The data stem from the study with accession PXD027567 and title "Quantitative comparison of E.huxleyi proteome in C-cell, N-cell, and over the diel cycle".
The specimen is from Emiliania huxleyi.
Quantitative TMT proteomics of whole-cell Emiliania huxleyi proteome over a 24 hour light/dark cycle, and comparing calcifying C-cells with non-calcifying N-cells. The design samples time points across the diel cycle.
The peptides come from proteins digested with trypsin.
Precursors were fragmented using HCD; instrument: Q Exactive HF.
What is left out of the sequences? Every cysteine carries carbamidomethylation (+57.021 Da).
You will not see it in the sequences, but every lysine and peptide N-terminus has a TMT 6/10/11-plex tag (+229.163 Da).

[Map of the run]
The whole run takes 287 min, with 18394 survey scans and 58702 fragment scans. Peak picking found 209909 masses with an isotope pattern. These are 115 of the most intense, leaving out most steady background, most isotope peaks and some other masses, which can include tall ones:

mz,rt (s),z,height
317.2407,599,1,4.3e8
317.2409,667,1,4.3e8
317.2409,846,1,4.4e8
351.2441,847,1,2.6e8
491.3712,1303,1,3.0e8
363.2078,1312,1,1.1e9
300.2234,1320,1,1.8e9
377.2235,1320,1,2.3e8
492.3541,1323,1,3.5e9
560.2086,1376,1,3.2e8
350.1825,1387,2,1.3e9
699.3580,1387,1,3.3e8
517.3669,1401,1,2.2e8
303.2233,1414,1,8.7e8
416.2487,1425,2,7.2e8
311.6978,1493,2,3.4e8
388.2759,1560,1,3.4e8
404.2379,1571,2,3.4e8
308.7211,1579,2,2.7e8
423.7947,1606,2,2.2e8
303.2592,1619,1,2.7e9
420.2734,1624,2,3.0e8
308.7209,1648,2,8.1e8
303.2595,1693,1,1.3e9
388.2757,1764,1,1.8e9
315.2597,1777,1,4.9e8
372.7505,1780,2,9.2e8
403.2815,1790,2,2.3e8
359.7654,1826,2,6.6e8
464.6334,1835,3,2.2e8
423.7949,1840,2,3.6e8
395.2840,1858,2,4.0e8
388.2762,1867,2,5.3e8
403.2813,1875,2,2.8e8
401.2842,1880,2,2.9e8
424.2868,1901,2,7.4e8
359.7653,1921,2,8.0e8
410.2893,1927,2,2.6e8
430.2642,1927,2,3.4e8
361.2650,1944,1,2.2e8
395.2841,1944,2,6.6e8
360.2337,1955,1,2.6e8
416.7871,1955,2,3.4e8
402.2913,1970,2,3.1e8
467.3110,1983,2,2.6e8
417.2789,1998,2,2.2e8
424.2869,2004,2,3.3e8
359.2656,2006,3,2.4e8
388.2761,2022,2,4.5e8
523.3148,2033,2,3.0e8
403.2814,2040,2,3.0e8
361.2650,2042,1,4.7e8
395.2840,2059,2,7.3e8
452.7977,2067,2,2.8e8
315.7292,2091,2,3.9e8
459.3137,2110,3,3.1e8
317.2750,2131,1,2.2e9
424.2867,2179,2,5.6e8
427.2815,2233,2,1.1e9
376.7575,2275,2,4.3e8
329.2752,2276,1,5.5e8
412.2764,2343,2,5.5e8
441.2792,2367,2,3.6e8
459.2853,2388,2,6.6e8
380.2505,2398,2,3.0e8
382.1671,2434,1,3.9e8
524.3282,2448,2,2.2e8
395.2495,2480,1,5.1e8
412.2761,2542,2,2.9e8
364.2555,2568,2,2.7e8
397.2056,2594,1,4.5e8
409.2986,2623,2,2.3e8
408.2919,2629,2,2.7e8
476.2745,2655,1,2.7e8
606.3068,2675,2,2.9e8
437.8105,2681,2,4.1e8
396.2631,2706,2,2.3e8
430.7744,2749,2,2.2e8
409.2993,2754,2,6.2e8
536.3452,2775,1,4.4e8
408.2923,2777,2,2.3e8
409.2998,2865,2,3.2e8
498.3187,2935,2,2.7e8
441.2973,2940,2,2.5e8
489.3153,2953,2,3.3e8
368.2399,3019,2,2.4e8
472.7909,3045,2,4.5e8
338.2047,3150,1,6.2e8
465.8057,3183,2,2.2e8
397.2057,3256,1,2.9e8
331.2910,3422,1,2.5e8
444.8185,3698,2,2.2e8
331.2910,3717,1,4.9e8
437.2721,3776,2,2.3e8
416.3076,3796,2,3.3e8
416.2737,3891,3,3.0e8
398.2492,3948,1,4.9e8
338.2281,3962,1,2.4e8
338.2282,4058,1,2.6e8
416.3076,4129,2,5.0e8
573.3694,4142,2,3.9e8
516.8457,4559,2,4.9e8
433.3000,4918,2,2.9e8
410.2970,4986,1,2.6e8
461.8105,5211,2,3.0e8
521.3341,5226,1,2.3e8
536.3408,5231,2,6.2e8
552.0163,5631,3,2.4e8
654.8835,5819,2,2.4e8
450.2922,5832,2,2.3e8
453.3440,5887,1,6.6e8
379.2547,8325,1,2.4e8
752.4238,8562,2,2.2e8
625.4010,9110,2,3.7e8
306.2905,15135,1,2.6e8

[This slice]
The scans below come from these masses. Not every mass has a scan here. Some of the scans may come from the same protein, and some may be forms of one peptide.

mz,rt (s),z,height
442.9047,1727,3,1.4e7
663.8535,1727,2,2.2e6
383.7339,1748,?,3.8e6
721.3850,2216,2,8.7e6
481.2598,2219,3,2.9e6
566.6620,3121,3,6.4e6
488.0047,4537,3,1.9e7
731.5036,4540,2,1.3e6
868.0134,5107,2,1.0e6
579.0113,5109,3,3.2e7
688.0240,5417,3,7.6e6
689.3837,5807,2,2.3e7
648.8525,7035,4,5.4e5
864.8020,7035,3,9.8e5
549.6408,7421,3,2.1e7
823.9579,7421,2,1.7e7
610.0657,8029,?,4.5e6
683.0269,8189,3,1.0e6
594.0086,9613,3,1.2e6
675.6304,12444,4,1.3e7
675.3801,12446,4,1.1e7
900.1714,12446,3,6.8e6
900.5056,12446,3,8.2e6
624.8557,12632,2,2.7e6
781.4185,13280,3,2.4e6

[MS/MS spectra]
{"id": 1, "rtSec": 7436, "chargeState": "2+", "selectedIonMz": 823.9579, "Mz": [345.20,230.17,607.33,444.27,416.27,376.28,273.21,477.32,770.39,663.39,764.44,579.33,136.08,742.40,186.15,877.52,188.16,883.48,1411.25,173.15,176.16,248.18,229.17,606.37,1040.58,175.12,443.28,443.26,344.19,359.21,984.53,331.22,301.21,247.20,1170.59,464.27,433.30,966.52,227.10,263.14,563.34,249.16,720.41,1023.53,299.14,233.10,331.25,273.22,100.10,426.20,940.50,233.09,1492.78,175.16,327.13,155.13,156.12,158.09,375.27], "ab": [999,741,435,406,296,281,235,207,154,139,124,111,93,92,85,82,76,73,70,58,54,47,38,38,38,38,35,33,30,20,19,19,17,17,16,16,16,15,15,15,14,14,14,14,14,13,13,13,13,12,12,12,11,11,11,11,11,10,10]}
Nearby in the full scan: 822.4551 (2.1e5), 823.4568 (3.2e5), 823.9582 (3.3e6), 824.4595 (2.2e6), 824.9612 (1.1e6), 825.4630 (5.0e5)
Fragment ions: 376.28: y1 +K; 477.32: y2 +T; 606.37: y3 +E; 663.39: y4 +G; 764.44: y5 +T; 877.52: y6 +I; 1040.58: y7 +Y; 345.20: b1 +D; 444.27: b2 +V; 607.33: b3 +Y; 770.39: b4 +Y; 883.48: b5 +I; 984.53: b6 +T; 1170.59: b8 +GE; 966.52: b6-H2O; 1023.53: b7-H2O; 416.27: a2; 579.33: a3; 742.40: a4; 263.14: VY internal; 299.14: YY-CO internal; 327.13: YY internal; 426.20: VYY internal; 136.08: Y immonium; 230.17: tag ion
Potential peptides:
- DVYYITGETK	0.99
Source protein: Histidine kinase/HSP90-like ATPase domain-containing protein (EHUX00137_LOCUS41615, A0A7S3X1I3)

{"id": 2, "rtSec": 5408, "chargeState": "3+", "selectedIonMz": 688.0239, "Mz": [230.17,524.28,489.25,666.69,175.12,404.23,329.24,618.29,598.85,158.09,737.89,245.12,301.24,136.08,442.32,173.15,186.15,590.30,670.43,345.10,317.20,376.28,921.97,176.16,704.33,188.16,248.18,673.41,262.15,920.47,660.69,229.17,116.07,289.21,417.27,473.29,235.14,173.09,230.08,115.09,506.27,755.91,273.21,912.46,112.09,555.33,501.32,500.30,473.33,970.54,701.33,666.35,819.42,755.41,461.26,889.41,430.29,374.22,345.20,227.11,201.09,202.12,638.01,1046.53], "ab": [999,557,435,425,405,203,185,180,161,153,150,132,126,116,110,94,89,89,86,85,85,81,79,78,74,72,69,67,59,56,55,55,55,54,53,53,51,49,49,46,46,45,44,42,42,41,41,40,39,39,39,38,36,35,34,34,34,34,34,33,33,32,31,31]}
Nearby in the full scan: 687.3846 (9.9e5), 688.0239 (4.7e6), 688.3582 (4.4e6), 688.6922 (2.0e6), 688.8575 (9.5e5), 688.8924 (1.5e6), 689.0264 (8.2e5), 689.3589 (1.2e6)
Fragment ions: 175.12: y1 +R; 262.15: y2 +S; 524.28: y4 +YV; 555.33: y7++ +LKD; 598.85: y8++ +S; 317.20: b1 +S; 374.22: b2 +G; 489.25: b3 +D; 618.29: b4 +E; 158.09: y1-NH3; 245.12: y2-NH3; 506.27: y4-H2O; 701.33: b5-CH4SO; 889.41: b7-CH4SO; 289.21: a1; 461.26: a3; 590.30: a4; 666.69: prec-CH4SO+++; 673.41: SLKD internal; 112.09: R-NH3 immonium; 136.08: Y immonium; 230.17: tag ion
Potential peptides:
- SGDEM[Oxidation]TSLKDYVSR	0.99
Source protein: Histidine kinase/HSP90-like ATPase domain-containing protein (EHUX00137_LOCUS41615, A0A7S3X1I3)

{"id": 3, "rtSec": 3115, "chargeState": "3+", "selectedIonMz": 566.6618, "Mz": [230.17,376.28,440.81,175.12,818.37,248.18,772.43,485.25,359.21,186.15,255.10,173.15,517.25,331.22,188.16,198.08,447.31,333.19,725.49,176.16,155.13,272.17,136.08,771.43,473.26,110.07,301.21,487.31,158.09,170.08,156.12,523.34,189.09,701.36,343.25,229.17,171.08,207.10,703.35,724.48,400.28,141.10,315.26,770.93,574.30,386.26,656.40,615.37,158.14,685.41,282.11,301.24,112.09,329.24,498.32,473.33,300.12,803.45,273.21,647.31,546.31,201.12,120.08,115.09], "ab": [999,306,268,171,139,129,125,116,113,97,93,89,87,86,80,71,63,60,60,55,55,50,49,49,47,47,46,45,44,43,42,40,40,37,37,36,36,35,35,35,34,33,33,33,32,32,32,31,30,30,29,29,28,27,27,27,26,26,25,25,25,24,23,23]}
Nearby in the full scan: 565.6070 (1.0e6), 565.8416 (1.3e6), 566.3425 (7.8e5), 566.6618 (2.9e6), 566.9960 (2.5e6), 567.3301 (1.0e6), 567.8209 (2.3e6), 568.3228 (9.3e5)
Fragment ions: 376.28: y1 +K; 440.81: y3++ +FK; 498.32: y4++ +D; 359.21: b1 +E; 473.26: b2 +N; 574.30: b3 +T; 703.35: b4 +E; 818.37: b5 +D; 331.22: a1; 546.31: a3; 120.08: F immonium; 230.17: tag ion
Potential peptides:
- ENTEDFKK	0.98
Source protein: Histidine kinase/HSP90-like ATPase domain-containing protein (EHUX00137_LOCUS41615, A0A7S3X1I3)

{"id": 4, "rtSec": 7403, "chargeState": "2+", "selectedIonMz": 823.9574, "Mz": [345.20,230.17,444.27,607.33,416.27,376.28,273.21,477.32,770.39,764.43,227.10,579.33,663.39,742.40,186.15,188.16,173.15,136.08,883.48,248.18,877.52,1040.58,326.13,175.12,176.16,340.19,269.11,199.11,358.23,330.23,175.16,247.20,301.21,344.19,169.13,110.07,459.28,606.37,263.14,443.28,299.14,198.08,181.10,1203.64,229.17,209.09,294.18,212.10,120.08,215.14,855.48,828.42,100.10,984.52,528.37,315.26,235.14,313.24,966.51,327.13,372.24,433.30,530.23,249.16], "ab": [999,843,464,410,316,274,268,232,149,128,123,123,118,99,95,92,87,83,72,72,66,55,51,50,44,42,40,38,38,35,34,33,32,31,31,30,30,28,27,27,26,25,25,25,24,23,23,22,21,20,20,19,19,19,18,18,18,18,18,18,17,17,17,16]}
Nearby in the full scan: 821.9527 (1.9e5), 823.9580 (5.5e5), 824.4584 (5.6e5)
Same precursor as scan 1. Recurring here: that scan's b6, y1, y2, y3, y4, y5, y6 and y7.
Fragment ions: 376.28: y1 +K; 477.32: y2 +T; 606.37: y3 +E; 663.39: y4 +G; 764.43: y5 +T; 877.52: y6 +I; 1040.58: y7 +Y; 1203.64: y8 +Y; 345.20: b1 +D; 444.27: b2 +V; 607.33: b3 +Y; 770.39: b4 +Y; 883.48: b5 +I; 984.52: b6 +T; 966.51: b6-H2O; 416.27: a2; 579.33: a3; 742.40: a4; 855.48: a5; 215.14: IT internal; 235.14: VY-CO internal; 263.14: VY internal; 299.14: YY-CO internal; 327.13: YY internal; 136.08: Y immonium; 230.17: tag ion
Potential peptides:
- DVYYITGETK	0.99
Source protein: Histidine kinase/HSP90-like ATPase domain-containing protein (EHUX00137_LOCUS41615, A0A7S3X1I3)

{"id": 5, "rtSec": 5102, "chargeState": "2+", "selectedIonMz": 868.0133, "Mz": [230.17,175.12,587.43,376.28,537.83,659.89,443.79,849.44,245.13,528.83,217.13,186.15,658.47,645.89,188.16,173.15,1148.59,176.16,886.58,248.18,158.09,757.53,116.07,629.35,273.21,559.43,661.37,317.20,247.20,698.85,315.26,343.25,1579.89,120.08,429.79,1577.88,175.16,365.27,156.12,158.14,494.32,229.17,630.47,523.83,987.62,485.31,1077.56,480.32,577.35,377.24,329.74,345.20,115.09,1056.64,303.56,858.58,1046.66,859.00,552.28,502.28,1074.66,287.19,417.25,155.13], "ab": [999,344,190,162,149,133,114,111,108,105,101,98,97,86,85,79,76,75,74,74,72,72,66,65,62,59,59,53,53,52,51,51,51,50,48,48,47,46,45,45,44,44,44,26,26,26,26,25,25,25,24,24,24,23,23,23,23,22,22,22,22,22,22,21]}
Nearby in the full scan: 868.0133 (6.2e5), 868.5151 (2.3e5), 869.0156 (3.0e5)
Fragment ions: 175.12: y1 +R; 417.25: y3 +IE; 661.37: y5 +PF; 849.44: y7 +TS; 1077.56: y9 +VE; 1148.59: y10 +A; 587.43: b1 +K; 658.47: b2 +A; 757.53: b3 +V; 886.58: b4 +E; 987.62: b5 +T; 494.32: b5++; 1074.66: b6 +S; 537.83: b6++; 659.89: b8++ +PF; 158.09: y1-NH3; 485.31: b5-H2O++; 1056.64: b6-H2O; 528.83: b6-H2O++; 577.35: b7-H2O++; 559.43: a1; 630.47: a2; 858.58: a4; 1046.66: a6; 859.00: prec-H2O++; 120.08: F immonium; 230.17: tag ion
Potential peptides:
- KAVETSPFIER	0.99
Source protein: Histidine kinase/HSP90-like ATPase domain-containing protein (EHUX00137_LOCUS41615, A0A7S3X1I3)

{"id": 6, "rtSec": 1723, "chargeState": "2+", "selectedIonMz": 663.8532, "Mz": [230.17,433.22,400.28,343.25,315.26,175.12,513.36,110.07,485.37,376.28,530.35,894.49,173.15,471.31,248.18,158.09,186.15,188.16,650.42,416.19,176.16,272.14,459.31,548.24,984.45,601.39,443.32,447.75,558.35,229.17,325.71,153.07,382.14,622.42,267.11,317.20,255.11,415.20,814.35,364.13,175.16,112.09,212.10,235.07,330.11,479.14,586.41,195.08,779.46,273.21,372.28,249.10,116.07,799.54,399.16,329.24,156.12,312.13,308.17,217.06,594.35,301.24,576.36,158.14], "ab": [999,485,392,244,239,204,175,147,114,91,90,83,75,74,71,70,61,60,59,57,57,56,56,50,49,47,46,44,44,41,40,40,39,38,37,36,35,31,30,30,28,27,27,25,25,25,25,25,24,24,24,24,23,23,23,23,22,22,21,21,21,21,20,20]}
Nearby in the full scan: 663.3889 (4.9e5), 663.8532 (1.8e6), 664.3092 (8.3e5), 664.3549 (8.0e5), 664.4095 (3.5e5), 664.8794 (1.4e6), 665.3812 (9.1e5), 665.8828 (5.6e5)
Fragment ions: 175.12: y1 +R; 433.22: y4 +SGN; 548.24: y5 +D; 814.35: y7 +HE; 984.45: y9 +GI; 343.25: b1 +L; 400.28: b2 +G; 513.36: b3 +I; 650.42: b4 +H; 779.46: b5 +E; 894.49: b6 +D; 447.75: b6++; 158.09: y1-NH3; 272.14: y2-NH3; 415.20: y4-H2O; 416.19: y4-NH3; 399.16: y7-NH3++; 315.26: a1; 372.28: a2; 485.37: a3; 622.42: a4; 249.10: HE-H2O internal; 267.11: HE internal; 308.17: GIH internal; 364.13: HED-H2O internal; 382.14: HED internal; 110.07: H immonium; 112.09: R-NH3 immonium; 230.17: tag ion
Potential peptides:
- LGIHEDSGNR	0.99
Source protein: Histidine kinase/HSP90-like ATPase domain-containing protein (EHUX00137_LOCUS41615, A0A7S3X1I3)

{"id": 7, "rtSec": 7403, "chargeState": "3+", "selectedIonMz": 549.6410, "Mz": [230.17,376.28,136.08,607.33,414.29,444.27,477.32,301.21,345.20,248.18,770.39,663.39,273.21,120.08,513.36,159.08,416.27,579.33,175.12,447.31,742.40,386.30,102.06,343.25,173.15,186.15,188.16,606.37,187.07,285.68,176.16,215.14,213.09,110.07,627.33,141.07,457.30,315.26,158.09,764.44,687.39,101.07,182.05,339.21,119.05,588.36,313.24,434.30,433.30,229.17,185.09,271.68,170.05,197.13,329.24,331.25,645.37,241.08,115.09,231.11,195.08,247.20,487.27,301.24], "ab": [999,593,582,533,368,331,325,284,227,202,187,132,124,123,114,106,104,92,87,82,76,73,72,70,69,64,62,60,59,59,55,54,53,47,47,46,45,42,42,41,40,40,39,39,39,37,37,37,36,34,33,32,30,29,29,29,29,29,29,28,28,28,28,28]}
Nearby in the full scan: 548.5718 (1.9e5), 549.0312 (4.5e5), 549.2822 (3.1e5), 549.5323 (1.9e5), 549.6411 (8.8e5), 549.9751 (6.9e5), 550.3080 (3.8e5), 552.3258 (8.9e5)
The same neutral mass as scan 1, in a different charge state. Recurring here: that scan's b2, b3, b4, y1, y2, y3, y4 and y5.
Fragment ions: 376.28: y1 +K; 477.32: y2 +T; 606.37: y3 +E; 663.39: y4 +G; 764.44: y5 +T; 345.20: b1 +D; 444.27: b2 +V; 607.33: b3 +Y; 770.39: b4 +Y; 588.36: y3-H2O; 645.37: y4-H2O; 416.27: a2; 579.33: a3; 742.40: a4; 141.07: TG-H2O internal; 159.08: TG internal; 187.07: GE internal; 197.13: IT-H2O internal; 215.14: IT internal; 102.06: E immonium; 136.08: Y immonium; 230.17: tag ion
Potential peptides:
- DVYYITGETK	0.99
Source protein: Histidine kinase/HSP90-like ATPase domain-containing protein (EHUX00137_LOCUS41615, A0A7S3X1I3)

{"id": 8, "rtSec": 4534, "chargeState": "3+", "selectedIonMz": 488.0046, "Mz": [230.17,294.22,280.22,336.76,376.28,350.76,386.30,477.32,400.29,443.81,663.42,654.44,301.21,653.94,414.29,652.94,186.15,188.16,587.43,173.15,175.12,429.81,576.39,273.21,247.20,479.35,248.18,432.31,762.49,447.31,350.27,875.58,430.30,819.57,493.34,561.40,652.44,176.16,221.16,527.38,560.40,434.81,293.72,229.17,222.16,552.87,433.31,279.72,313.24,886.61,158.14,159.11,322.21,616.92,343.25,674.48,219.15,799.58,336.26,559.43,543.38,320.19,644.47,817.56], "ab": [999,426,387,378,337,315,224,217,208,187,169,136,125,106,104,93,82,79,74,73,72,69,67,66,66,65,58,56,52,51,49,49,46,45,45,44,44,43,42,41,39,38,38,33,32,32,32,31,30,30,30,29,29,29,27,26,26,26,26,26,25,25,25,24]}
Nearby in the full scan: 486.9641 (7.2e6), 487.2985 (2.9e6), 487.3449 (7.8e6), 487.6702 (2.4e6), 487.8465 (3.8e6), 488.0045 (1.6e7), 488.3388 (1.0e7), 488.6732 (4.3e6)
Fragment ions: 376.28: y1 +K; 477.32: y2 +T; 576.39: y3 +V; 663.42: y4 +S; 762.49: y5 +V; 875.58: y6 +L; 587.43: b1 +K; 294.22: b1++; 350.76: b2++ +L; 799.58: b3 +V; 400.29: b3++; 886.61: b4 +S; 443.81: b4++; 493.34: b5++ +V; 434.81: b4-H2O++; 559.43: a1; 230.17: tag ion
Potential peptides:
- KLVSVTK	0.99
Source protein: Histidine kinase/HSP90-like ATPase domain-containing protein (EHUX00137_LOCUS41615, A0A7S3X1I3)

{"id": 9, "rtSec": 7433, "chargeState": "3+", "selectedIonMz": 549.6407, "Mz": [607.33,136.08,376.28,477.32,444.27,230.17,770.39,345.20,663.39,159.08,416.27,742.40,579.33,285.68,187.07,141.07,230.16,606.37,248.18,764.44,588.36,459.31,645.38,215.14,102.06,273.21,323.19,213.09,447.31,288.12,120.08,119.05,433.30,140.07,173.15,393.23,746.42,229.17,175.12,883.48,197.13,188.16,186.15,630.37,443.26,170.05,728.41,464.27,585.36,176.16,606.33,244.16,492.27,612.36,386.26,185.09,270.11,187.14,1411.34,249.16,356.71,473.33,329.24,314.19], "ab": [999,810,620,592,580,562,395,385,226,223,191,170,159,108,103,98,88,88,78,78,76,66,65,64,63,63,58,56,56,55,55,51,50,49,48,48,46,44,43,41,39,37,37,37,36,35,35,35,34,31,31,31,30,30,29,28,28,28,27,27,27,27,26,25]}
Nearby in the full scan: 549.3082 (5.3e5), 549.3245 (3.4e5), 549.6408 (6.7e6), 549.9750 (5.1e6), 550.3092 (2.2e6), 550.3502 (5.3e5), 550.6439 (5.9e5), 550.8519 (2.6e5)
Same neutral mass as scan 4, in a different charge state. The peaks in common include scan 4's b3, b4, b5, y1, y2, y3, y4 and y5.
Fragment ions: 376.28: y1 +K; 477.32: y2 +T; 606.37: y3 +E; 663.39: y4 +G; 764.44: y5 +T; 345.20: b1 +D; 444.27: b2 +V; 607.33: b3 +Y; 770.39: b4 +Y; 883.48: b5 +I; 459.31: y2-H2O; 230.16: y2-H2O++; 588.36: y3-H2O; 645.38: y4-H2O; 323.19: y4-H2O++; 746.42: y5-H2O; 416.27: a2; 579.33: a3; 742.40: a4; 141.07: TG-H2O internal; 159.08: TG internal; 187.07: GE internal; 187.14: IT-CO internal; 197.13: IT-H2O internal; 215.14: IT internal; 270.11: TGE-H2O internal; 288.12: TGE internal; 102.06: E immonium; 136.08: Y immonium; 230.17: tag ion
Potential peptides:
- DVYYITGETK	0.99
Source protein: Histidine kinase/HSP90-like ATPase domain-containing protein (EHUX00137_LOCUS41615, A0A7S3X1I3)

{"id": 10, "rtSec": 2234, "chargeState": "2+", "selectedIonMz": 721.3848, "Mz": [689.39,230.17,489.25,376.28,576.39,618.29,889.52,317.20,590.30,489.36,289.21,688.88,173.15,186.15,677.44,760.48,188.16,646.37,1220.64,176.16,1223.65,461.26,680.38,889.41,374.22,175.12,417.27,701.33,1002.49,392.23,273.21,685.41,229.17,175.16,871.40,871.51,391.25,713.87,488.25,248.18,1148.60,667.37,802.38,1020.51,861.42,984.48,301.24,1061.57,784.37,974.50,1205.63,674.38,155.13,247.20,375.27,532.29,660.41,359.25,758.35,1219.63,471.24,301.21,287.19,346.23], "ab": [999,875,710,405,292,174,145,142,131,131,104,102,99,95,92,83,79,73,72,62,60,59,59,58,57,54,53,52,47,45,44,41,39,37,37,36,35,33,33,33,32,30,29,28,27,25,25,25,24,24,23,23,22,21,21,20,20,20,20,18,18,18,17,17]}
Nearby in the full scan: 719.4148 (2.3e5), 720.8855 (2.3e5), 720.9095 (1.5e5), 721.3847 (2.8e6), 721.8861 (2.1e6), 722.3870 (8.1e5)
Compared with scan 2, this peptide measures about 620.29 Da lighter. Recurring here: that scan's b1, b2, b3 and b4.
Fragment ions: 376.28: y1 +K; 489.36: y2 +L; 576.39: y3 +S; 677.44: y4 +T; 317.20: b1 +S; 374.22: b2 +G; 489.25: b3 +D; 618.29: b4 +E; 359.25: y1-NH3; 660.41: y4-NH3; 760.48: y5-CH4SO; 889.52: y6-CH4SO; 1061.57: y8-CH4SO; 471.24: b3-H2O; 701.33: b5-CH4SO; 802.38: b6-CH4SO; 889.41: b7-CH4SO; 1002.49: b8-CH4SO; 289.21: a1; 346.23: a2; 461.26: a3; 590.30: a4; 689.39: prec-CH4SO++; 230.17: tag ion
Potential peptides:
- SGDEM[Oxidation]TSLK	0.99
Source protein: Histidine kinase/HSP90-like ATPase domain-containing protein (EHUX00137_LOCUS41615, A0A7S3X1I3)

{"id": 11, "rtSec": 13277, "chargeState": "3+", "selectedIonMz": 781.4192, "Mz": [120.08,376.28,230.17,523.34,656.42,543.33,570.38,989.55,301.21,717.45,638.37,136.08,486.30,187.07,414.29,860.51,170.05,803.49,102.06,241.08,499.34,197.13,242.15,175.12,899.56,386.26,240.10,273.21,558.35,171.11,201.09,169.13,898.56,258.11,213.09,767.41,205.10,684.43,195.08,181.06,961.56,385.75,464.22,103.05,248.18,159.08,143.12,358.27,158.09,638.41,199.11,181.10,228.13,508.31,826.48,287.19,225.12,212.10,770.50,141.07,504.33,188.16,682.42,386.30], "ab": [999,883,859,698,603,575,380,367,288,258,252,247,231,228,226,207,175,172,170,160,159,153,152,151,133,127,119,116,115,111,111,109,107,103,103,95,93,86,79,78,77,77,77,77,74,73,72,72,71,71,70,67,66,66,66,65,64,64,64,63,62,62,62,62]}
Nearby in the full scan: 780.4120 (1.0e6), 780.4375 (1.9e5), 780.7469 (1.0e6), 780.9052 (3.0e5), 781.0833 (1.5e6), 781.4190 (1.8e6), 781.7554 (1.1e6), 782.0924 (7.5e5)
Fragment ions: 376.28: y1 +K; 523.34: y2 +F; 638.37: y3 +D; 767.41: y4 +E; 301.21: b1 +A; 414.29: b2 +I; 543.33: b3 +E; 656.42: b4 +L; 803.49: b5 +F; 860.51: b6 +G; 989.55: b7 +E; 358.27: y1-H2O; 638.41: b4-H2O; 273.21: a1; 386.30: a2; 961.56: a7; 159.08: GE-CO internal; 187.07: GE internal; 205.10: FG internal; 240.10: QE-H2O internal; 242.15: IQ internal; 258.11: QE internal; 102.06: E immonium; 120.08: F immonium; 230.17: tag ion
Potential peptides:
- AIELFGEIQENTEDFK with an M+1 precursor	0.99
Source protein: Histidine kinase/HSP90-like ATPase domain-containing protein (EHUX00137_LOCUS41615, A0A7S3X1I3)

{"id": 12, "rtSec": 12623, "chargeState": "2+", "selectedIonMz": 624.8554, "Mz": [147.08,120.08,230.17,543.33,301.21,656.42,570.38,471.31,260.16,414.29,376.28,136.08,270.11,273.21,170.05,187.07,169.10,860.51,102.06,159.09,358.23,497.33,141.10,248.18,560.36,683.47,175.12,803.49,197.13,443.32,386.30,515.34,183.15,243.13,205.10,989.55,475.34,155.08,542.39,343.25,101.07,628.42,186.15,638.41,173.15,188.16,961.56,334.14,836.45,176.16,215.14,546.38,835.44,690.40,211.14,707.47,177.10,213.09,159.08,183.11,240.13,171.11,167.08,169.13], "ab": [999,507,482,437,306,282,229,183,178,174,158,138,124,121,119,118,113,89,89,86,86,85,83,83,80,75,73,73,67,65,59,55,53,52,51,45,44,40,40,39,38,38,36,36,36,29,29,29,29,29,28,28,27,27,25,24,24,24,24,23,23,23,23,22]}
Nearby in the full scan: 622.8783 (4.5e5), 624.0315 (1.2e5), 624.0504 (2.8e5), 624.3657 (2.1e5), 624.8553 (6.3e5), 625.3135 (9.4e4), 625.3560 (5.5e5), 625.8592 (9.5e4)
Fragment ions: 147.08: y1 +Q; 260.16: y2 +I; 301.21: b1 +A; 414.29: b2 +I; 543.33: b3 +E; 656.42: b4 +L; 803.49: b5 +F; 860.51: b6 +G; 989.55: b7 +E; 243.13: y2-NH3; 638.41: b4-H2O; 273.21: a1; 386.30: a2; 515.34: a3; 628.42: a4; 961.56: a7; 159.08: GE-CO internal; 177.10: FG-CO internal; 187.07: GE internal; 205.10: FG internal; 334.14: FGE internal; 101.07: Q immonium; 102.06: E immonium; 120.08: F immonium; 230.17: tag ion
Potential peptides:
- AIELFGEIQ	0.99
Source protein: Histidine kinase/HSP90-like ATPase domain-containing protein (EHUX00137_LOCUS41615, A0A7S3X1I3)

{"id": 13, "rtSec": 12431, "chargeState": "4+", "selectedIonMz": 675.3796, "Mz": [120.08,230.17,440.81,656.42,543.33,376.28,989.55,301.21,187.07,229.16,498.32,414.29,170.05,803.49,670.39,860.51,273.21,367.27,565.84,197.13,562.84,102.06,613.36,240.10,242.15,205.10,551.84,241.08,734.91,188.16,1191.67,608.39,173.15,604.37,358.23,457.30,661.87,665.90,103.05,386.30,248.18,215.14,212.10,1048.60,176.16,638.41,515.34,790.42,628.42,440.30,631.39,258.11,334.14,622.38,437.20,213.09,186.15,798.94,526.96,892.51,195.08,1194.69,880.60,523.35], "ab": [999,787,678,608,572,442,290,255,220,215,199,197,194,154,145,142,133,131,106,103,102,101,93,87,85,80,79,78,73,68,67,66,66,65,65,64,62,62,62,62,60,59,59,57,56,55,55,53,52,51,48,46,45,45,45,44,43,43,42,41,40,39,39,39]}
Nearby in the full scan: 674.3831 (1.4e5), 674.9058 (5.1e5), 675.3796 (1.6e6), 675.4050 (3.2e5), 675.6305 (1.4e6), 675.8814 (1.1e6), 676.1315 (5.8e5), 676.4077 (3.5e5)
Compared with scan 3, the neutral mass is about 1000.53 Da heavier. Recurring here: that scan's y1, y3++ and y4++.
Fragment ions: 376.28: y1 +K; 367.27: y2++ +K; 880.60: y3 +F; 440.81: y3++; 498.32: y4++ +D; 562.84: y5++ +E; 613.36: y6++ +T; 670.39: y7++ +N; 734.91: y8++ +E; 798.94: y9++ +Q; 301.21: b1 +A; 414.29: b2 +I; 543.33: b3 +E; 656.42: b4 +L; 803.49: b5 +F; 860.51: b6 +G; 989.55: b7 +E; 661.87: y7-NH3++; 790.42: y9-NH3++; 638.41: b4-H2O; 273.21: a1; 386.30: a2; 515.34: a3; 628.42: a4; 187.07: GE internal; 205.10: FG internal; 240.10: QE-H2O internal; 242.15: IQ internal; 258.11: QE internal; 334.14: FGE internal; 102.06: E immonium; 120.08: F immonium; 230.17: tag ion
Potential peptides:
- AIELFGEIQENTEDFKK	0.99
Source protein: Histidine kinase/HSP90-like ATPase domain-containing protein (EHUX00137_LOCUS41615, A0A7S3X1I3)

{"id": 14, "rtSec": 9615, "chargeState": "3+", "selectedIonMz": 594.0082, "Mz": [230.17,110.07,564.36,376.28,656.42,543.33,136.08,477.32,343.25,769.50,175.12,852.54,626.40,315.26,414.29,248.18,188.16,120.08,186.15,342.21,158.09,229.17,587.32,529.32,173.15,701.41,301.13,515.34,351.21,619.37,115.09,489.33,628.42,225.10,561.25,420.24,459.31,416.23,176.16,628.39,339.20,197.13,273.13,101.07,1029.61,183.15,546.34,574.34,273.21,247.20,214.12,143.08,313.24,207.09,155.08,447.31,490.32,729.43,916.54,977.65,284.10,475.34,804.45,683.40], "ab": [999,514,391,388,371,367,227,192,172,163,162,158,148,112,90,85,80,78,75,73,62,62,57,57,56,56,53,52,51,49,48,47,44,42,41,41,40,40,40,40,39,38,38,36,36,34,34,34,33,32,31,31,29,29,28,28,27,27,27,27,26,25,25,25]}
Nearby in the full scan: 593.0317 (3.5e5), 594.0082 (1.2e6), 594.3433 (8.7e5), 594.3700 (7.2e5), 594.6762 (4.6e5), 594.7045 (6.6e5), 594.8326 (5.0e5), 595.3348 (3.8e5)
Fragment ions: 376.28: y1 +K; 477.32: y2 +T; 564.36: y3 +S; 701.41: y4 +H; 351.21: y4++; 343.25: b1 +L; 414.29: b2 +A; 543.33: b3 +E; 656.42: b4 +L; 769.50: b5 +L; 916.54: b6 +M[Oxidation]; 459.31: y2-H2O; 546.34: y3-H2O; 683.40: y4-H2O; 342.21: y4-H2O++; 852.54: b6-CH4SO; 315.26: a1; 515.34: a3; 628.42: a4; 207.09: HS-H2O internal; 225.10: HS internal; 273.13: YH-CO internal; 301.13: YH internal; 561.25: LM[Oxidation]YH internal; 110.07: H immonium; 136.08: Y immonium; 230.17: tag ion
Potential peptides:
- LAELLM[Oxidation]YHSTK	0.99
Source protein: Histidine kinase/HSP90-like ATPase domain-containing protein (EHUX00137_LOCUS41615, A0A7S3X1I3)

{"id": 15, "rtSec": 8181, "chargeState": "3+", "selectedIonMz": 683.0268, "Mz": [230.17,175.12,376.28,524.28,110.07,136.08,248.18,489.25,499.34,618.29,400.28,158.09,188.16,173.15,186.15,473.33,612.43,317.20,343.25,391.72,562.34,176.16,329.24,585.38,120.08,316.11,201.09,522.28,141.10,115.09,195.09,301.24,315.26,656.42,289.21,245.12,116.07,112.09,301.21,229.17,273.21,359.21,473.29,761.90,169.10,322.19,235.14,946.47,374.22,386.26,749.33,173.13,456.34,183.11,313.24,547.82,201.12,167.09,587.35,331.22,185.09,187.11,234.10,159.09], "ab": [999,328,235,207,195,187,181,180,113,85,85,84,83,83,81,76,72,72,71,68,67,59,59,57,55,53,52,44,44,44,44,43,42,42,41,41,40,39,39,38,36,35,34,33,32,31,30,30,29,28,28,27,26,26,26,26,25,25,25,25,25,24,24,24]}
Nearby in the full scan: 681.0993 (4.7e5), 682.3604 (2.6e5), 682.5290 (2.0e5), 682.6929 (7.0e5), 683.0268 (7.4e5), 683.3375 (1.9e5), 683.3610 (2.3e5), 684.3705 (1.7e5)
Fragment ions: 175.12: y1 +R; 524.28: y4 +YVS; 317.20: b1 +S; 374.22: b2 +G; 489.25: b3 +D; 618.29: b4 +E; 749.33: b5 +M; 761.90: b10++; 158.09: y1-NH3; 245.12: y2-NH3; 289.21: a1; 112.09: R-NH3 immonium; 136.08: Y immonium; 230.17: tag ion
Potential peptides:
- SGDEMTSLKDYVSR with an M+1 precursor	0.99
Source protein: Histidine kinase/HSP90-like ATPase domain-containing protein (EHUX00137_LOCUS41615, A0A7S3X1I3)

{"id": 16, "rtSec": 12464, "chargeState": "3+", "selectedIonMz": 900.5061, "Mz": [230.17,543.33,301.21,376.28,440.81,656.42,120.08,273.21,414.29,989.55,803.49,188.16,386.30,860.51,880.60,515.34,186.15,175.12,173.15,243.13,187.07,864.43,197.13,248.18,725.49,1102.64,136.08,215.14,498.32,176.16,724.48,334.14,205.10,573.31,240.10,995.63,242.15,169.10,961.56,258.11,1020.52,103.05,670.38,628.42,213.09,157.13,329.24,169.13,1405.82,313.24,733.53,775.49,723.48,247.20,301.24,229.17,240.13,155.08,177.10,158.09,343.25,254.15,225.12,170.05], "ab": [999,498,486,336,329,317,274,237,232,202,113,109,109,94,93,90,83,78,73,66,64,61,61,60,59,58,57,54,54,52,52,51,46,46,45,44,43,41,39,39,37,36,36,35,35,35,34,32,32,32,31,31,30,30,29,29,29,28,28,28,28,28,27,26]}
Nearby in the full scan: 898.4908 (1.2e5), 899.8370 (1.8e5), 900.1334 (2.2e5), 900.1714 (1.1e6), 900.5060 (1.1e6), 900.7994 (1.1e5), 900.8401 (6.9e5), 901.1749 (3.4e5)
Fragment ions: 376.28: y1 +K; 733.53: y2 +K; 880.60: y3 +F; 440.81: y3++; 995.63: y4 +D; 498.32: y4++; 670.38: y7++ +NTE; 301.21: b1 +A; 414.29: b2 +I; 543.33: b3 +E; 656.42: b4 +L; 803.49: b5 +F; 860.51: b6 +G; 989.55: b7 +E; 1102.64: b8 +I; 273.21: a1; 386.30: a2; 515.34: a3; 628.42: a4; 775.49: a5; 961.56: a7; 177.10: FG-CO internal; 187.07: GE internal; 205.10: FG internal; 215.14: IE-CO internal; 225.12: IE-H2O internal; 240.10: QE-H2O internal; 242.15: IQ internal; 243.13: IE internal; 258.11: QE internal; 334.14: FGE internal; 120.08: F immonium; 230.17: tag ion
Potential peptides:
- AIELFGEIQENTEDFKK with an M+1 precursor	0.99
Source protein: Histidine kinase/HSP90-like ATPase domain-containing protein (EHUX00137_LOCUS41615, A0A7S3X1I3)

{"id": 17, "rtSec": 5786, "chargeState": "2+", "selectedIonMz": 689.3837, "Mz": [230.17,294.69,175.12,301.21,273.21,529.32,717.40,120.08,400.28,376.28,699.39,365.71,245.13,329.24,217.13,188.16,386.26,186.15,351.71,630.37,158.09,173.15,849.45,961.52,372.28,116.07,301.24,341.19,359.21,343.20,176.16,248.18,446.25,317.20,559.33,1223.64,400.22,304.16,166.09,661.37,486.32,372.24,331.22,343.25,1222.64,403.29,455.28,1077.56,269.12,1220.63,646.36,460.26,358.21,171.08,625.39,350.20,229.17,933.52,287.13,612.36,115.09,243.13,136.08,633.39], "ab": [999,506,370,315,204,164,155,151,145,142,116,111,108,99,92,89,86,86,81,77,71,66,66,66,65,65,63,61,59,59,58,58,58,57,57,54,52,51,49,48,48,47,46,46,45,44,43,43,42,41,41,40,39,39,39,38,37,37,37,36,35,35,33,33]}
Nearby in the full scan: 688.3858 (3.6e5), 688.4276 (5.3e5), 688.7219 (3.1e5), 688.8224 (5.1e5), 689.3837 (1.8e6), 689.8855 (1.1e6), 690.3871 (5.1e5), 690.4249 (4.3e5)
Compared with scan 5, the neutral mass is about 357.26 Da lighter. Recurring here: scan 5's y1, y5, y7 and y9. Moved by the same mass: that scan's b2 to 301.21 (b1 here), b3 to 400.28 (b2 here), b4 to 529.32 (b3 here), b5 to 630.37 (b4 here), b6 to 717.40 (b5 here).
Fragment ions: 175.12: y1 +R; 304.16: y2 +E; 661.37: y5 +PFI; 849.45: y7 +TS; 1077.56: y9 +VE; 301.21: b1 +A; 400.28: b2 +V; 529.32: b3 +E; 630.37: b4 +T; 717.40: b5 +S; 961.52: b7 +PF; 158.09: y1-NH3; 287.13: y2-NH3; 400.22: y3-NH3; 612.36: b4-H2O; 699.39: b5-H2O; 273.21: a1; 372.28: a2; 933.52: a7; 358.21: PFI internal; 120.08: F immonium; 230.17: tag ion
Potential peptides:
- AVETSPFIER	0.99
Source protein: Histidine kinase/HSP90-like ATPase domain-containing protein (EHUX00137_LOCUS41615, A0A7S3X1I3)

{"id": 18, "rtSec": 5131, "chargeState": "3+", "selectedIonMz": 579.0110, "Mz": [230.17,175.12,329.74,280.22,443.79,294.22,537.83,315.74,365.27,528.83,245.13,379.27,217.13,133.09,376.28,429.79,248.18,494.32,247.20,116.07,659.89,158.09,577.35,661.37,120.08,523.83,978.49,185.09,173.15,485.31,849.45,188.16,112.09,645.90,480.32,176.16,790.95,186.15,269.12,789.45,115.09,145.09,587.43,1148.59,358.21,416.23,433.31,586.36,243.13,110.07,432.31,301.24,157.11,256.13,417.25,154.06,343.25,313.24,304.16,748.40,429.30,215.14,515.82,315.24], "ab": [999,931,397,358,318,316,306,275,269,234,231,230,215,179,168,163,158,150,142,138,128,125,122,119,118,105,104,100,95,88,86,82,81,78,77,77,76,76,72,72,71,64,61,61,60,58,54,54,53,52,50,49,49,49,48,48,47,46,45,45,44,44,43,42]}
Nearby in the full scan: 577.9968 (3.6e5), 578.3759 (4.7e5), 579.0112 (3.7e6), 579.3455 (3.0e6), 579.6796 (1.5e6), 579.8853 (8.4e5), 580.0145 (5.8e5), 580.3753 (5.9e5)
Same neutral mass as scan 5, in a different charge state and at about the same time. Recurring here: that scan's b5++, b6++, b8++, y1, y3, y5, y7 and y10.
Fragment ions: 175.12: y1 +R; 304.16: y2 +E; 417.25: y3 +I; 661.37: y5 +PF; 748.40: y6 +S; 849.45: y7 +T; 978.49: y8 +E; 1148.59: y10 +AV; 587.43: b1 +K; 294.22: b1++; 329.74: b2++ +A; 379.27: b3++ +V; 443.79: b4++ +E; 494.32: b5++ +T; 537.83: b6++ +S; 586.36: b7++ +P; 659.89: b8++ +F; 157.11: y1-H2O; 158.09: y1-NH3; 416.23: y7-H2O++; 485.31: b5-H2O++; 528.83: b6-H2O++; 577.35: b7-H2O++; 185.09: SP internal; 215.14: IE-CO internal; 217.13: PF-CO internal; 243.13: IE internal; 245.13: PF internal; 358.21: PFI internal; 112.09: R-NH3 immonium; 120.08: F immonium; 230.17: tag ion
Potential peptides:
- KAVETSPFIER	0.99
Source protein: Histidine kinase/HSP90-like ATPase domain-containing protein (EHUX00137_LOCUS41615, A0A7S3X1I3)

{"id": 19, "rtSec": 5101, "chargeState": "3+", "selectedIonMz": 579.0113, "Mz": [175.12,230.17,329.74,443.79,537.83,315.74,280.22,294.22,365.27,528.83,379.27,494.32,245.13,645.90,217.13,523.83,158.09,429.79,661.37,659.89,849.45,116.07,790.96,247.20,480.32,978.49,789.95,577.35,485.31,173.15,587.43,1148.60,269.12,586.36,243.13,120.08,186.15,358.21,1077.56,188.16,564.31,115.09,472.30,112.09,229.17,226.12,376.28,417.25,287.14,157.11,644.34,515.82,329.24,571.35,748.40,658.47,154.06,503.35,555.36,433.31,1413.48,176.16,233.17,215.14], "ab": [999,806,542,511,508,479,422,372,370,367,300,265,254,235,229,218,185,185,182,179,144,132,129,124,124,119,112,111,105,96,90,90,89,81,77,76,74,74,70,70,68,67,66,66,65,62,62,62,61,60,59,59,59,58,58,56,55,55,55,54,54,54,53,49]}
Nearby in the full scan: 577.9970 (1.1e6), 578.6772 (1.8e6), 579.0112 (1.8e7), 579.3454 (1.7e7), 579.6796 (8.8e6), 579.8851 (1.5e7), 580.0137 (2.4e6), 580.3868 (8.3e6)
The same neutral mass as scan 5, at another charge and at about the same time. The peaks in common include that scan's b6++, b8++, y1, y3, y5, y7, y9 and y10.
Fragment ions: 175.12: y1 +R; 417.25: y3 +IE; 564.31: y4 +F; 661.37: y5 +P; 748.40: y6 +S; 849.45: y7 +T; 978.49: y8 +E; 1077.56: y9 +V; 1148.60: y10 +A; 587.43: b1 +K; 294.22: b1++; 658.47: b2 +A; 329.74: b2++; 379.27: b3++ +V; 443.79: b4++ +E; 494.32: b5++ +T; 537.83: b6++ +S; 586.36: b7++ +P; 659.89: b8++ +F; 157.11: y1-H2O; 158.09: y1-NH3; 287.14: y2-NH3; 644.34: y5-NH3; 485.31: b5-H2O++; 528.83: b6-H2O++; 577.35: b7-H2O++; 215.14: IE-CO internal; 217.13: PF-CO internal; 243.13: IE internal; 245.13: PF internal; 358.21: PFI internal; 112.09: R-NH3 immonium; 120.08: F immonium; 230.17: tag ion
Potential peptides:
- KAVETSPFIER	0.99
Source protein: Histidine kinase/HSP90-like ATPase domain-containing protein (EHUX00137_LOCUS41615, A0A7S3X1I3)

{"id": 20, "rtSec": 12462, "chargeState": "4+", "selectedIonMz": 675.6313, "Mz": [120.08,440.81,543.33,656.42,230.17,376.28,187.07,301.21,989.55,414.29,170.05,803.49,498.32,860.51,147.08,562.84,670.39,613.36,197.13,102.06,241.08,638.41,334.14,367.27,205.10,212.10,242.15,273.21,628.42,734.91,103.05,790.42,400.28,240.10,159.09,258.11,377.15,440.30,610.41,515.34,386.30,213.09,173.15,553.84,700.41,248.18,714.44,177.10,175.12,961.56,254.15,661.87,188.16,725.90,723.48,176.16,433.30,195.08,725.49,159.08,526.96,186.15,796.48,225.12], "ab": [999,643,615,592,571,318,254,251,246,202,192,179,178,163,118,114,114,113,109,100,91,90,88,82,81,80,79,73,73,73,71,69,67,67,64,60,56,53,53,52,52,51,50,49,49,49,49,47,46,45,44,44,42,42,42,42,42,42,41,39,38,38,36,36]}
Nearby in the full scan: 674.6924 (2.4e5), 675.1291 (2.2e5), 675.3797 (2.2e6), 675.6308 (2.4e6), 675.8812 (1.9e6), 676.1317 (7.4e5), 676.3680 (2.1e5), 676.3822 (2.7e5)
Fragment ions: 376.28: y1 +K; 367.27: y2++ +K; 440.81: y3++ +F; 498.32: y4++ +D; 562.84: y5++ +E; 613.36: y6++ +T; 670.39: y7++ +N; 734.91: y8++ +E; 301.21: b1 +A; 414.29: b2 +I; 543.33: b3 +E; 656.42: b4 +L; 803.49: b5 +F; 860.51: b6 +G; 989.55: b7 +E; 553.84: y5-H2O++; 661.87: y7-NH3++; 725.90: y8-H2O++; 790.42: y9-NH3++; 638.41: b4-H2O; 273.21: a1; 386.30: a2; 515.34: a3; 628.42: a4; 961.56: a7; 159.08: GE-CO internal; 177.10: FG-CO internal; 187.07: GE internal; 205.10: FG internal; 240.10: QE-H2O internal; 242.15: IQ internal; 258.11: QE internal; 334.14: FGE internal; 102.06: E immonium; 120.08: F immonium; 230.17: tag ion
Potential peptides:
- AIELFGEIQENTEDFKK with an M+1 precursor	0.99
Source protein: Histidine kinase/HSP90-like ATPase domain-containing protein (EHUX00137_LOCUS41615, A0A7S3X1I3)

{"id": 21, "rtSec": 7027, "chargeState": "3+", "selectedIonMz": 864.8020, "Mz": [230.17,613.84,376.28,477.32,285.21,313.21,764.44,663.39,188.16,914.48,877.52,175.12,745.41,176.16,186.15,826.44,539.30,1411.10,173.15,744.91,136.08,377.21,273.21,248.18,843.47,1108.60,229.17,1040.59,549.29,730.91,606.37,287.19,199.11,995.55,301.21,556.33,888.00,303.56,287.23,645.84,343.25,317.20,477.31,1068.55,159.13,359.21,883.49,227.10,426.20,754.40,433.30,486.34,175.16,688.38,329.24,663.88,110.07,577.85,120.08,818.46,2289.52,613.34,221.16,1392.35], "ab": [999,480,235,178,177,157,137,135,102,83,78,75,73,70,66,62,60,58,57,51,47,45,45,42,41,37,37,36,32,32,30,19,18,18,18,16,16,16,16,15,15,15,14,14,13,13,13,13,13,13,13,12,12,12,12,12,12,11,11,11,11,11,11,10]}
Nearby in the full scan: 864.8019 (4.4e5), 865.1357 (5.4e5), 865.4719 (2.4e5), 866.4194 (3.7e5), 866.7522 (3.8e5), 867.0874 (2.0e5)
Relative to scan 1, the neutral mass is about 945.48 Da heavier. Recurring here: that scan's y1, y2, y3, y4, y5, y6 and y7.
Fragment ions: 376.28: y1 +K; 477.32: y2 +T; 606.37: y3 +E; 663.39: y4 +G; 764.44: y5 +T; 877.52: y6 +I; 1040.59: y7 +Y; 888.00: y11++; 995.55: y13++ +SQ; 1108.60: y15++ +PE; 377.21: b1 +M[Oxidation]; 645.84: b7++; 539.30: b3-CH4SO; 754.40: b5-CH4SO; 843.47: prec-CH4SO+++; 688.38: SQKD internal; 914.48: PESQKD internal; 136.08: Y immonium; 230.17: tag ion
Potential peptides:
- M[Oxidation]PESQKDVYYITGETK	0.99
Source protein: Histidine kinase/HSP90-like ATPase domain-containing protein (EHUX00137_LOCUS41615, A0A7S3X1I3)

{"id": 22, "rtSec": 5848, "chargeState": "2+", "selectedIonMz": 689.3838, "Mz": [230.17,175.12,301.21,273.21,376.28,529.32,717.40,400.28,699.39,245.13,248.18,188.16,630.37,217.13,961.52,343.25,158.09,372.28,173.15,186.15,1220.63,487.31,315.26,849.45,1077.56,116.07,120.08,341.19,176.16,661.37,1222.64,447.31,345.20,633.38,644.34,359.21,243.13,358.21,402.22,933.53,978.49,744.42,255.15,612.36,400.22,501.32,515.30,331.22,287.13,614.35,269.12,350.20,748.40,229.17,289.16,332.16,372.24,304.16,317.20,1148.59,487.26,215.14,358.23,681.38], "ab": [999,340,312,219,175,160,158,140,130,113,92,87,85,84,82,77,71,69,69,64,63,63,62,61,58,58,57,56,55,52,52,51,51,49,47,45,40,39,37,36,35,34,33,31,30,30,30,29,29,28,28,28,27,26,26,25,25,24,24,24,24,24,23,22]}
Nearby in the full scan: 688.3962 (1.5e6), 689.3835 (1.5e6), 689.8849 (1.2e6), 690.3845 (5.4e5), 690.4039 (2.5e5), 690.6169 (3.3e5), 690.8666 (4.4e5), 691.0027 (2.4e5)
Same precursor as scan 17. Recurring here: scan 17's b4, b5, b7, y1, y2, y5, y7 and y9.
Fragment ions: 175.12: y1 +R; 304.16: y2 +E; 661.37: y5 +PFI; 748.40: y6 +S; 849.45: y7 +T; 978.49: y8 +E; 1077.56: y9 +V; 301.21: b1 +A; 400.28: b2 +V; 529.32: b3 +E; 630.37: b4 +T; 717.40: b5 +S; 961.52: b7 +PF; 158.09: y1-NH3; 287.13: y2-NH3; 400.22: y3-NH3; 644.34: y5-NH3; 612.36: b4-H2O; 699.39: b5-H2O; 273.21: a1; 372.28: a2; 501.32: a3; 933.53: a7; 215.14: IE-CO internal; 217.13: PF-CO internal; 243.13: IE internal; 245.13: PF internal; 332.16: SPF internal; 358.21: PFI internal; 487.26: PFIE internal; 120.08: F immonium; 230.17: tag ion
Potential peptides:
- AVETSPFIER	0.99
Source protein: Histidine kinase/HSP90-like ATPase domain-containing protein (EHUX00137_LOCUS41615, A0A7S3X1I3)

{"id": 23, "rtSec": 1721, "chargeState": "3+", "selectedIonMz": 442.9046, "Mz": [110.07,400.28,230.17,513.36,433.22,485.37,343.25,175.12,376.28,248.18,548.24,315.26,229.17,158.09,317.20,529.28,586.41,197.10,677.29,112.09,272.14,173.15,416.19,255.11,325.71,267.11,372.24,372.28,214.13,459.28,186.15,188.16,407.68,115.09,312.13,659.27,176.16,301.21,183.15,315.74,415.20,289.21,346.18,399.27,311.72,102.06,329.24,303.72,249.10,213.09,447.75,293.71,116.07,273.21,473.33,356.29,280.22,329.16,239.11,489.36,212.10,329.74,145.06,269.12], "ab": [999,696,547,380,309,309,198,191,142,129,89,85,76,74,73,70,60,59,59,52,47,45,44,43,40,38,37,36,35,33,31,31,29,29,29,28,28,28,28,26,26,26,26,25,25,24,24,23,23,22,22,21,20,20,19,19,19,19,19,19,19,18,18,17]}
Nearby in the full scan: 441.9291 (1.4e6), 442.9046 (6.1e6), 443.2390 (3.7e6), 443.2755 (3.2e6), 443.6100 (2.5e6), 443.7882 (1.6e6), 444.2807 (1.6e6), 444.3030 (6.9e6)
The same neutral mass as scan 6, at another charge and at about the same time. Shared peaks include scan 6's b1, b2, b3, b6++, y1, y4 and y5.
Fragment ions: 175.12: y1 +R; 346.18: y3 +GN; 433.22: y4 +S; 548.24: y5 +D; 677.29: y6 +E; 407.68: y7++ +H; 343.25: b1 +L; 400.28: b2 +G; 513.36: b3 +I; 325.71: b4++ +H; 447.75: b6++ +ED; 158.09: y1-NH3; 272.14: y2-NH3; 329.16: y3-NH3; 415.20: y4-H2O; 416.19: y4-NH3; 659.27: y6-H2O; 315.26: a1; 372.28: a2; 485.37: a3; 145.06: SG internal; 239.11: HE-CO internal; 249.10: HE-H2O internal; 267.11: HE internal; 102.06: E immonium; 110.07: H immonium; 112.09: R-NH3 immonium; 230.17: tag ion
Potential peptides:
- LGIHEDSGNR	0.99
Source protein: Histidine kinase/HSP90-like ATPase domain-containing protein (EHUX00137_LOCUS41615, A0A7S3X1I3)

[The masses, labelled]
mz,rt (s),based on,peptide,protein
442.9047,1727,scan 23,LGIHEDSGNR,Histidine kinase/HSP90-like ATPase domain-containing protein (A0A7S3X1I3)
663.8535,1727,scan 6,LGIHEDSGNR,Histidine kinase/HSP90-like ATPase domain-containing protein (A0A7S3X1I3)
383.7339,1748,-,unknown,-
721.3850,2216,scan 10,SGDEM[Oxidation]TSLK,Histidine kinase/HSP90-like ATPase domain-containing protein (A0A7S3X1I3)
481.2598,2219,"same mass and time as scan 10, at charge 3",SGDEM[Oxidation]TSLK,Histidine kinase/HSP90-like ATPase domain-containing protein (A0A7S3X1I3)
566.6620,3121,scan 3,ENTEDFKK,Histidine kinase/HSP90-like ATPase domain-containing protein (A0A7S3X1I3)
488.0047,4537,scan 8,KLVSVTK,Histidine kinase/HSP90-like ATPase domain-containing protein (A0A7S3X1I3)
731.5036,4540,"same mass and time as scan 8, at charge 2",KLVSVTK,Histidine kinase/HSP90-like ATPase domain-containing protein (A0A7S3X1I3)
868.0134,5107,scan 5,KAVETSPFIER,Histidine kinase/HSP90-like ATPase domain-containing protein (A0A7S3X1I3)
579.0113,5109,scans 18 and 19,KAVETSPFIER,Histidine kinase/HSP90-like ATPase domain-containing protein (A0A7S3X1I3)
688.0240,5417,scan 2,SGDEM[Oxidation]TSLKDYVSR,Histidine kinase/HSP90-like ATPase domain-containing protein (A0A7S3X1I3)
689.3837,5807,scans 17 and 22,AVETSPFIER,Histidine kinase/HSP90-like ATPase domain-containing protein (A0A7S3X1I3)
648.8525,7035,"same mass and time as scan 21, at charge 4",M[Oxidation]PESQKDVYYITGETK,Histidine kinase/HSP90-like ATPase domain-containing protein (A0A7S3X1I3)
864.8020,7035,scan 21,M[Oxidation]PESQKDVYYITGETK,Histidine kinase/HSP90-like ATPase domain-containing protein (A0A7S3X1I3)
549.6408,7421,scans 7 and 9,DVYYITGETK,Histidine kinase/HSP90-like ATPase domain-containing protein (A0A7S3X1I3)
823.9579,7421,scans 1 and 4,DVYYITGETK,Histidine kinase/HSP90-like ATPase domain-containing protein (A0A7S3X1I3)
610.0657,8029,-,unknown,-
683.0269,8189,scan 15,SGDEMTSLKDYVSR with an M+1 precursor,Histidine kinase/HSP90-like ATPase domain-containing protein (A0A7S3X1I3)
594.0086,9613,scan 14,LAELLM[Oxidation]YHSTK,Histidine kinase/HSP90-like ATPase domain-containing protein (A0A7S3X1I3)
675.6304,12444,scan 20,AIELFGEIQENTEDFKK with an M+1 precursor,Histidine kinase/HSP90-like ATPase domain-containing protein (A0A7S3X1I3)
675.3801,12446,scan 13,AIELFGEIQENTEDFKK,Histidine kinase/HSP90-like ATPase domain-containing protein (A0A7S3X1I3)
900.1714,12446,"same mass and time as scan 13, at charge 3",AIELFGEIQENTEDFKK,Histidine kinase/HSP90-like ATPase domain-containing protein (A0A7S3X1I3)
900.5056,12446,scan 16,AIELFGEIQENTEDFKK with an M+1 precursor,Histidine kinase/HSP90-like ATPase domain-containing protein (A0A7S3X1I3)
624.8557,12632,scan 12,AIELFGEIQ,Histidine kinase/HSP90-like ATPase domain-containing protein (A0A7S3X1I3)
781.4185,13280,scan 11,AIELFGEIQENTEDFK with an M+1 precursor,Histidine kinase/HSP90-like ATPase domain-containing protein (A0A7S3X1I3)

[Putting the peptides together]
- Scans 1, 2, 3, 4, 5, 6, 7, 8, 9, 10, 11, 12, 13, 14, 15, 16, 17, 18, 19, 20, 21, 22 and 23: 13 peptides of Histidine kinase/HSP90-like ATPase domain-containing protein (EHUX00137_LOCUS41615, A0A7S3X1I3). These scans cover residues 412-428, 439-448, 451-502 and 532-538 of its 719 residues.